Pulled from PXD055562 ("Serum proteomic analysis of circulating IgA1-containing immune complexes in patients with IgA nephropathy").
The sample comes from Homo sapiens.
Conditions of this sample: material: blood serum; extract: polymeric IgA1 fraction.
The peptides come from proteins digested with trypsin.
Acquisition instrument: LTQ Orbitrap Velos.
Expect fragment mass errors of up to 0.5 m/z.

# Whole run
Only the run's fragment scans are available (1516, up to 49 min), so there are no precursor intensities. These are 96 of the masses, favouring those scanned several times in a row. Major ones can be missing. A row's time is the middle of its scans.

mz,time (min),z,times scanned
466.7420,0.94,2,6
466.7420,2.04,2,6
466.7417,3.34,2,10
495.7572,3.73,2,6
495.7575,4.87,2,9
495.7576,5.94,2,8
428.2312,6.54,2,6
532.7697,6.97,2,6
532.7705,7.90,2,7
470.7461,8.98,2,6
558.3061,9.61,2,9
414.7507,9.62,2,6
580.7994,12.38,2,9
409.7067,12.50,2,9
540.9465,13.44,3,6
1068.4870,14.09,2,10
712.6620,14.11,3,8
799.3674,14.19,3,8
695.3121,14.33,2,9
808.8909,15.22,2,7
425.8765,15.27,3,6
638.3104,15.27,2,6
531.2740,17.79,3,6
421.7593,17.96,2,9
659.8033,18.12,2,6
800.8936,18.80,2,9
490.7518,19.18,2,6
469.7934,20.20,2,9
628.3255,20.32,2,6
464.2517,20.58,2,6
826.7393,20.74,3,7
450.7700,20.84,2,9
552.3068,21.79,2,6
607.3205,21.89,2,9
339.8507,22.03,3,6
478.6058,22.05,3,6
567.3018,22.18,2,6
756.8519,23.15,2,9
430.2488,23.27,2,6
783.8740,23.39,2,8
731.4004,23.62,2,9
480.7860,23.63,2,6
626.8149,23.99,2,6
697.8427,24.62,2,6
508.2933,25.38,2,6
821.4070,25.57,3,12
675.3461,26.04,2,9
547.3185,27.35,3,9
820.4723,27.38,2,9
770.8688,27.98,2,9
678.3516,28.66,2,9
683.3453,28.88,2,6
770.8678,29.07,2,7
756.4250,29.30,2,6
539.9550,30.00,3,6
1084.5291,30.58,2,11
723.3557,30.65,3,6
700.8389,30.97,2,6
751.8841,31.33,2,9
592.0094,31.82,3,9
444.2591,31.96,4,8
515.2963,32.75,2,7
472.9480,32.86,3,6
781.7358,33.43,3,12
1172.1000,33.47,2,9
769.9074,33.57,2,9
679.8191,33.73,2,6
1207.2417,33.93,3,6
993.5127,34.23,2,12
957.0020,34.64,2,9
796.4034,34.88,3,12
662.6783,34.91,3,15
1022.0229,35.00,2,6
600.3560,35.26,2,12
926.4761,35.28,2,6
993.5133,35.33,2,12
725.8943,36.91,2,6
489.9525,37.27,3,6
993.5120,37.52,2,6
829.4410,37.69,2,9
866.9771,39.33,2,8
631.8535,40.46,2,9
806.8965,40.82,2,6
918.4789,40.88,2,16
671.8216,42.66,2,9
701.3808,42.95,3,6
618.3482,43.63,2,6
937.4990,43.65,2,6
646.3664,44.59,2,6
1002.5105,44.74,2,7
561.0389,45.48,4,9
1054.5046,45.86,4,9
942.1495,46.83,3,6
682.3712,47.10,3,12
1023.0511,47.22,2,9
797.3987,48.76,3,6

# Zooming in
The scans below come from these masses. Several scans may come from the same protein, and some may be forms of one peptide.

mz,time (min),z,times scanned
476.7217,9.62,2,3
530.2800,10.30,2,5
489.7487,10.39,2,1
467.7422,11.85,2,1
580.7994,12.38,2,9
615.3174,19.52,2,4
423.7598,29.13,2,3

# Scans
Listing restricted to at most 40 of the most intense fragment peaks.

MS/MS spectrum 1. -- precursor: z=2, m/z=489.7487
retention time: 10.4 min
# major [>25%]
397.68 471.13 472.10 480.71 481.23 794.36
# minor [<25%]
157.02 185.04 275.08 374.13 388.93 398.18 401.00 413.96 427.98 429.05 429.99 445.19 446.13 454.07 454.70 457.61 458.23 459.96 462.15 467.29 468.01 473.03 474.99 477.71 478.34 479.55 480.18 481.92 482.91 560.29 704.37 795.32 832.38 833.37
Leading candidate: PSSDFNIAK
Assignment confidence: 15%
Could also be: EAAFADNLK (prob. 10%); something else (prob. 75%)
Different peptides fit this precursor.
Labelled peaks, taking the likeliest candidate: 445.19 is y4 | 794.36 is y7 | 397.68 is y7++ | 185.04 is b2 | 832.38 is b8 | 157.02 is a2 | 480.71 is parent-H2O++ | 795.32 is y7 13C | 833.37 is b8 13C

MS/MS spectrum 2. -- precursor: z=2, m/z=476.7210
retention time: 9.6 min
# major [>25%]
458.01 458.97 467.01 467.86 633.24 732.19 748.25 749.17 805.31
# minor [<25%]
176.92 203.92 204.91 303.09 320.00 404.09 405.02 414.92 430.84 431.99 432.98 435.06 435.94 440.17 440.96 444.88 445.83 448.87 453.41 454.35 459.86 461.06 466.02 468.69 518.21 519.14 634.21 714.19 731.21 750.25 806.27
Leading candidate: GDFDNLSGK
Assignment confidence: 95%
Labelled peaks: 203.92 is y2 | 404.09 is y4 | 518.21 is y5 | 633.24 is y6 | 320.00 is b3 | 435.06 is b4 | 806.27 is b8 | 731.21 is b7-H2O | 732.19 is b7-NH3 | 467.86 is parent-H2O++ | 435.94 is b4 13C | 519.14 is y5 13C | 634.21 is y6 13C

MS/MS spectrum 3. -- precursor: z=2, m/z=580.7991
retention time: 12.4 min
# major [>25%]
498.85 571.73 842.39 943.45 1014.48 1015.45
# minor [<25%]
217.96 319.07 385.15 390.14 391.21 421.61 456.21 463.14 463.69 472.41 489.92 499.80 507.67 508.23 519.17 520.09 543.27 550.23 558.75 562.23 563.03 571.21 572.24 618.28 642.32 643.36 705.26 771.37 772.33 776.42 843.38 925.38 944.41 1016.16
Leading candidate: RKEEVEENK
Assignment confidence: 30%
Could also be: something else (prob. 70%)
Labelled peaks: 390.14 is y3 | 519.17 is y4 | 618.28 is y5 | 543.27 is b4 | 642.32 is b5 | 771.37 is b6 | 1014.48 is b8 | 507.67 is b8++ | 498.85 is b8-H2O++ | 571.73 is parent-H2O++ | 391.21 is y3 13C | 520.09 is y4 13C | 643.36 is b5 13C | 772.33 is b6 13C | 1015.45 is b8 13C

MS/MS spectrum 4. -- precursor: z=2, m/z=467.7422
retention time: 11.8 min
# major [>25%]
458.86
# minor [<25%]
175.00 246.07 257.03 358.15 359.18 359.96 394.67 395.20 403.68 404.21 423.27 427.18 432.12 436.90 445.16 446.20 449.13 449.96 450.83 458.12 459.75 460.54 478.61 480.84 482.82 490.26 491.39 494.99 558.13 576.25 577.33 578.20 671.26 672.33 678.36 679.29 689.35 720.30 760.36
Leading candidate: ETQAKMAR
Assignment confidence: 75%
Could also be: something else (prob. 25%)
Labelled peaks: 246.07 is y2 | 576.25 is y5 | 403.68 is y7++ | 558.13 is b5 | 689.35 is b6 | 760.36 is b7 | 458.86 is parent-H2O++

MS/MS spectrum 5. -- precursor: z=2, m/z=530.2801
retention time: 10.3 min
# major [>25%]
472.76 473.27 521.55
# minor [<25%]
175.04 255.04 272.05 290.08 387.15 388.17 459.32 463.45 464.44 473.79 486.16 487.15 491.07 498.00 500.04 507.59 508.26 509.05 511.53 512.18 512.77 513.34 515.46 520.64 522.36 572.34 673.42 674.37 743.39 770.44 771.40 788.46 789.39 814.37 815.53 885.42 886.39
Leading candidate: SSRATGIPDR
Assignment confidence: 85%
Could also be: RSSTLQDPR (prob. 5%)
Different peptides fit this precursor.
Labelled peaks, taking the likeliest candidate: 290.08 is y2 | 387.15 is y3 | 673.42 is b7 | 770.44 is b8 | 272.05 is y2-H2O | 486.16 is b5-NH3 | 521.55 is parent-H2O++ | 674.37 is b7 13C | 771.40 is b8 13C

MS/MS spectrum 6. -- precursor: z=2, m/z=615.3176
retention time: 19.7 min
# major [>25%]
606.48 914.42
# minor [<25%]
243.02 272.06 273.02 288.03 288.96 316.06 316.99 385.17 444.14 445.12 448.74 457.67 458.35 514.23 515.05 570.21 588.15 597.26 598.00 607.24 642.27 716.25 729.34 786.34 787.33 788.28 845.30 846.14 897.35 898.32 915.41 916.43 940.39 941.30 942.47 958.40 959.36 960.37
Leading candidate: CAIIIQSYYR
Assignment confidence: 35%
Could also be: ENASEGKGPGKR (prob. 5%); something else (prob. 60%)
Different peptides fit this precursor.
Labelled peaks, taking the likeliest candidate: 288.03 is b3 | 514.23 is b5 | 642.27 is b6 | 729.34 is b7 | 606.48 is parent-H2O++ | 515.05 is b5 13C

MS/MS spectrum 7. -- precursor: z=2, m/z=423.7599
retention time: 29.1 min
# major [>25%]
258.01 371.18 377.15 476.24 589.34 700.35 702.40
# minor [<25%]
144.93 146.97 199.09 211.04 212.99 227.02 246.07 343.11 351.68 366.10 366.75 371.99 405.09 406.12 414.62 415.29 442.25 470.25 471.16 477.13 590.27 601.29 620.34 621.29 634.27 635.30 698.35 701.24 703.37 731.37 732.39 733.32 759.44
Leading candidate: ILVDKMK
Assignment confidence: 25%
Could also be: something else (prob. 75%)
Labelled peaks: 146.97 is y1 | 406.12 is y3 | 620.34 is y5 | 227.02 is b2 | 700.35 is b6 | 199.09 is a2 | 414.62 is parent-H2O++ | 621.29 is y5 13C | 701.24 is b6 13C

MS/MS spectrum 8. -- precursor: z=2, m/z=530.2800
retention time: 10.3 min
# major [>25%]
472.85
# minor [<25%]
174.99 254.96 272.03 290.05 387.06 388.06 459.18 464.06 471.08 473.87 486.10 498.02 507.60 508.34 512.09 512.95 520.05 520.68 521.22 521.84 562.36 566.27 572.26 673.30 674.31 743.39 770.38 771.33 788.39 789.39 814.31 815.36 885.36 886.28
Leading candidate: LCELLTDPR
Assignment confidence: 95%
Labelled peaks: 387.06 is y3 | 459.18 is b4 | 572.26 is b5 | 673.30 is b6 | 788.39 is b7 | 885.36 is b8 | 770.38 is b7-H2O | 521.22 is parent-H2O++ | 674.31 is b6 13C | 771.33 is b7-H2O 13C | 789.39 is b7 13C | 886.28 is b8 13C

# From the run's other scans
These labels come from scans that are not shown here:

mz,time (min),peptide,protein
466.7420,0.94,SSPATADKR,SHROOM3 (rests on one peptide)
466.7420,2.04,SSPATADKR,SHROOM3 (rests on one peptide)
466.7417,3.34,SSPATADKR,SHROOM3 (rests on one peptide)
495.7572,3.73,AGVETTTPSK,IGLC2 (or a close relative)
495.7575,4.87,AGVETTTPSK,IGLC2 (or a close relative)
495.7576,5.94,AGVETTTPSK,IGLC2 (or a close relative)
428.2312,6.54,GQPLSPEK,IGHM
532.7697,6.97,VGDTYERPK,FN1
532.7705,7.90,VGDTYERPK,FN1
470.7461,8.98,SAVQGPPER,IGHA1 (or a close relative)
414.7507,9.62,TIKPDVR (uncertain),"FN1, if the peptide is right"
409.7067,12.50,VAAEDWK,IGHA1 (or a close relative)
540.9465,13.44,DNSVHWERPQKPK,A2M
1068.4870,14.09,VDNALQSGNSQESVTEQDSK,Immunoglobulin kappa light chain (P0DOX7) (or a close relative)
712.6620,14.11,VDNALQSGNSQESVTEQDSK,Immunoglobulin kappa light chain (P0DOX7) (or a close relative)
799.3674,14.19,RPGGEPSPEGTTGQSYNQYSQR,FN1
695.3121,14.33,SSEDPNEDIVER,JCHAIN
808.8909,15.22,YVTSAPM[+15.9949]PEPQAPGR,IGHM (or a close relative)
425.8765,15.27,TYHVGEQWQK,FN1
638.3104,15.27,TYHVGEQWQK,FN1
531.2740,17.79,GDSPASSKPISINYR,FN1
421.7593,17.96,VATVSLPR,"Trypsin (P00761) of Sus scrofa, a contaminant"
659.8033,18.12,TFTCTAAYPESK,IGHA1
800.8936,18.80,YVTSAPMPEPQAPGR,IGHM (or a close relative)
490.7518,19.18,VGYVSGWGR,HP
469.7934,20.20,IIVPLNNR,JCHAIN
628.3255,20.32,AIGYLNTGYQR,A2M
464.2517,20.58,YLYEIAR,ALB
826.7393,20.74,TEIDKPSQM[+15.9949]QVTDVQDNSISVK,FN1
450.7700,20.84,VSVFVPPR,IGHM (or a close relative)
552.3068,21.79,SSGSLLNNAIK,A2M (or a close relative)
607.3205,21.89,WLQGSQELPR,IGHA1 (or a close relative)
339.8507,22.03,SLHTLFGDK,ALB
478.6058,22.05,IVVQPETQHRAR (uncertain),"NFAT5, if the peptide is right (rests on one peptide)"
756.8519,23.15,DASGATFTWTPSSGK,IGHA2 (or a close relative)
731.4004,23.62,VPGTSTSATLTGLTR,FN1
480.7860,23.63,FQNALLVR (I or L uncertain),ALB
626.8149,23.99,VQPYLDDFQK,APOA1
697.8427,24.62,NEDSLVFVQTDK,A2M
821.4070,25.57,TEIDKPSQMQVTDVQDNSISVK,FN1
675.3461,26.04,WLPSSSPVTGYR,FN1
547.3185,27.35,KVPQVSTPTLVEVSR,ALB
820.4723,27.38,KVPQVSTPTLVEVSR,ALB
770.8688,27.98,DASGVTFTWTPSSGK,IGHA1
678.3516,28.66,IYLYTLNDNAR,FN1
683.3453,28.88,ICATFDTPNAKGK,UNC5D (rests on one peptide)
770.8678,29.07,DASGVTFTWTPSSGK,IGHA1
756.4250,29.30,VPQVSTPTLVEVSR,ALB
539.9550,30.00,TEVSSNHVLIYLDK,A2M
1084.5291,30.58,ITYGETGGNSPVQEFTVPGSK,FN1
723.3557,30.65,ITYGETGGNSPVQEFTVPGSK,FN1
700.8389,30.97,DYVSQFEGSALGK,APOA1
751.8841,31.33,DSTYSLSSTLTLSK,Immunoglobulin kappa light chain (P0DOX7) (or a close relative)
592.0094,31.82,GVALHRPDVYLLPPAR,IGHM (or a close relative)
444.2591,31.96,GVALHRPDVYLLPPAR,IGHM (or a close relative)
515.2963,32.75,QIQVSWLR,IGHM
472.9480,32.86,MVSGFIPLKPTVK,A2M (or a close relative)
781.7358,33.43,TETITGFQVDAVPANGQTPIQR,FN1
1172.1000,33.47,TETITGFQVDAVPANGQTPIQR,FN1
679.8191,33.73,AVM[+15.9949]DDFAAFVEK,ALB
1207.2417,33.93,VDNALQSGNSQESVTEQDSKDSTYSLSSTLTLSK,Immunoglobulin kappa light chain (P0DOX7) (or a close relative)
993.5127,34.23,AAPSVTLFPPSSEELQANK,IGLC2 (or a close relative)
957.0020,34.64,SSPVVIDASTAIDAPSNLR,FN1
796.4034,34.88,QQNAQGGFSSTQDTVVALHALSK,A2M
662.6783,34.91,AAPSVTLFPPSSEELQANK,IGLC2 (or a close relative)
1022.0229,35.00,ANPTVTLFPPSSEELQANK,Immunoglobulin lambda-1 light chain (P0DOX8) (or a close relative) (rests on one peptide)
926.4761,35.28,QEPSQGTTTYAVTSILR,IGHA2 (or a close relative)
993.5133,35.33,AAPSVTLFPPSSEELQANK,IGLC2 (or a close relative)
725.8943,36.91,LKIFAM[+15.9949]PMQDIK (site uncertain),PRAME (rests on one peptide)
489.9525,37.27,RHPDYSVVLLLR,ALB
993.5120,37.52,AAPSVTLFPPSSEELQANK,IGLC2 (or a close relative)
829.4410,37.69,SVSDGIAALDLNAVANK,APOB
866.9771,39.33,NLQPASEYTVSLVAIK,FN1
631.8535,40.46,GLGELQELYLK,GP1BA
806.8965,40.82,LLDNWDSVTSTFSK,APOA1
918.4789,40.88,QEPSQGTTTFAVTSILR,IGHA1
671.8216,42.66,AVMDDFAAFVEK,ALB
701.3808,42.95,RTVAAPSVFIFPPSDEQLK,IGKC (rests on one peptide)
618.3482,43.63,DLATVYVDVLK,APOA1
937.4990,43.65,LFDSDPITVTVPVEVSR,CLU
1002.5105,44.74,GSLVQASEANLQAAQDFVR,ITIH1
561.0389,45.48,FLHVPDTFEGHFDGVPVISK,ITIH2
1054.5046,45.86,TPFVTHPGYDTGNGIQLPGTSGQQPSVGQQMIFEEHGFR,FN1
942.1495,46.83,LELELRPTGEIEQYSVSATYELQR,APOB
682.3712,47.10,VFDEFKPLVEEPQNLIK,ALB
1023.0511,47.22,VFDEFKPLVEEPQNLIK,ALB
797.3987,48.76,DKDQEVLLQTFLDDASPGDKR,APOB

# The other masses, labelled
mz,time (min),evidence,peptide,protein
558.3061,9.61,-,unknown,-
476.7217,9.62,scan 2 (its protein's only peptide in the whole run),GDFDNLSGK,DNAJC28 (rests on one peptide)
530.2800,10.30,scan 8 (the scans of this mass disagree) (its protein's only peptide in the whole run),LCELLTDPR,PPP4R2 (rests on one peptide)
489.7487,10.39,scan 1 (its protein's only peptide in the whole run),PSSDFNIAK (only a guess),"C4orf54, if the peptide is right (rests on one peptide)"
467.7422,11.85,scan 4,ETQAKMAR (uncertain),"MTOR, if the peptide is right"
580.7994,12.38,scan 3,RKEEVEENK (only a guess),-
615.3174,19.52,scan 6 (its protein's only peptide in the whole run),CAIIIQSYYR (only a guess),"ASPM, if the peptide is right (rests on one peptide)"
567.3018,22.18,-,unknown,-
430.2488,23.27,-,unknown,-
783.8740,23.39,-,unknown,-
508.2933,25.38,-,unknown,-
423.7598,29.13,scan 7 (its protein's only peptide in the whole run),ILVDKMK (only a guess),"DNAH6, if the peptide is right (rests on one peptide)"
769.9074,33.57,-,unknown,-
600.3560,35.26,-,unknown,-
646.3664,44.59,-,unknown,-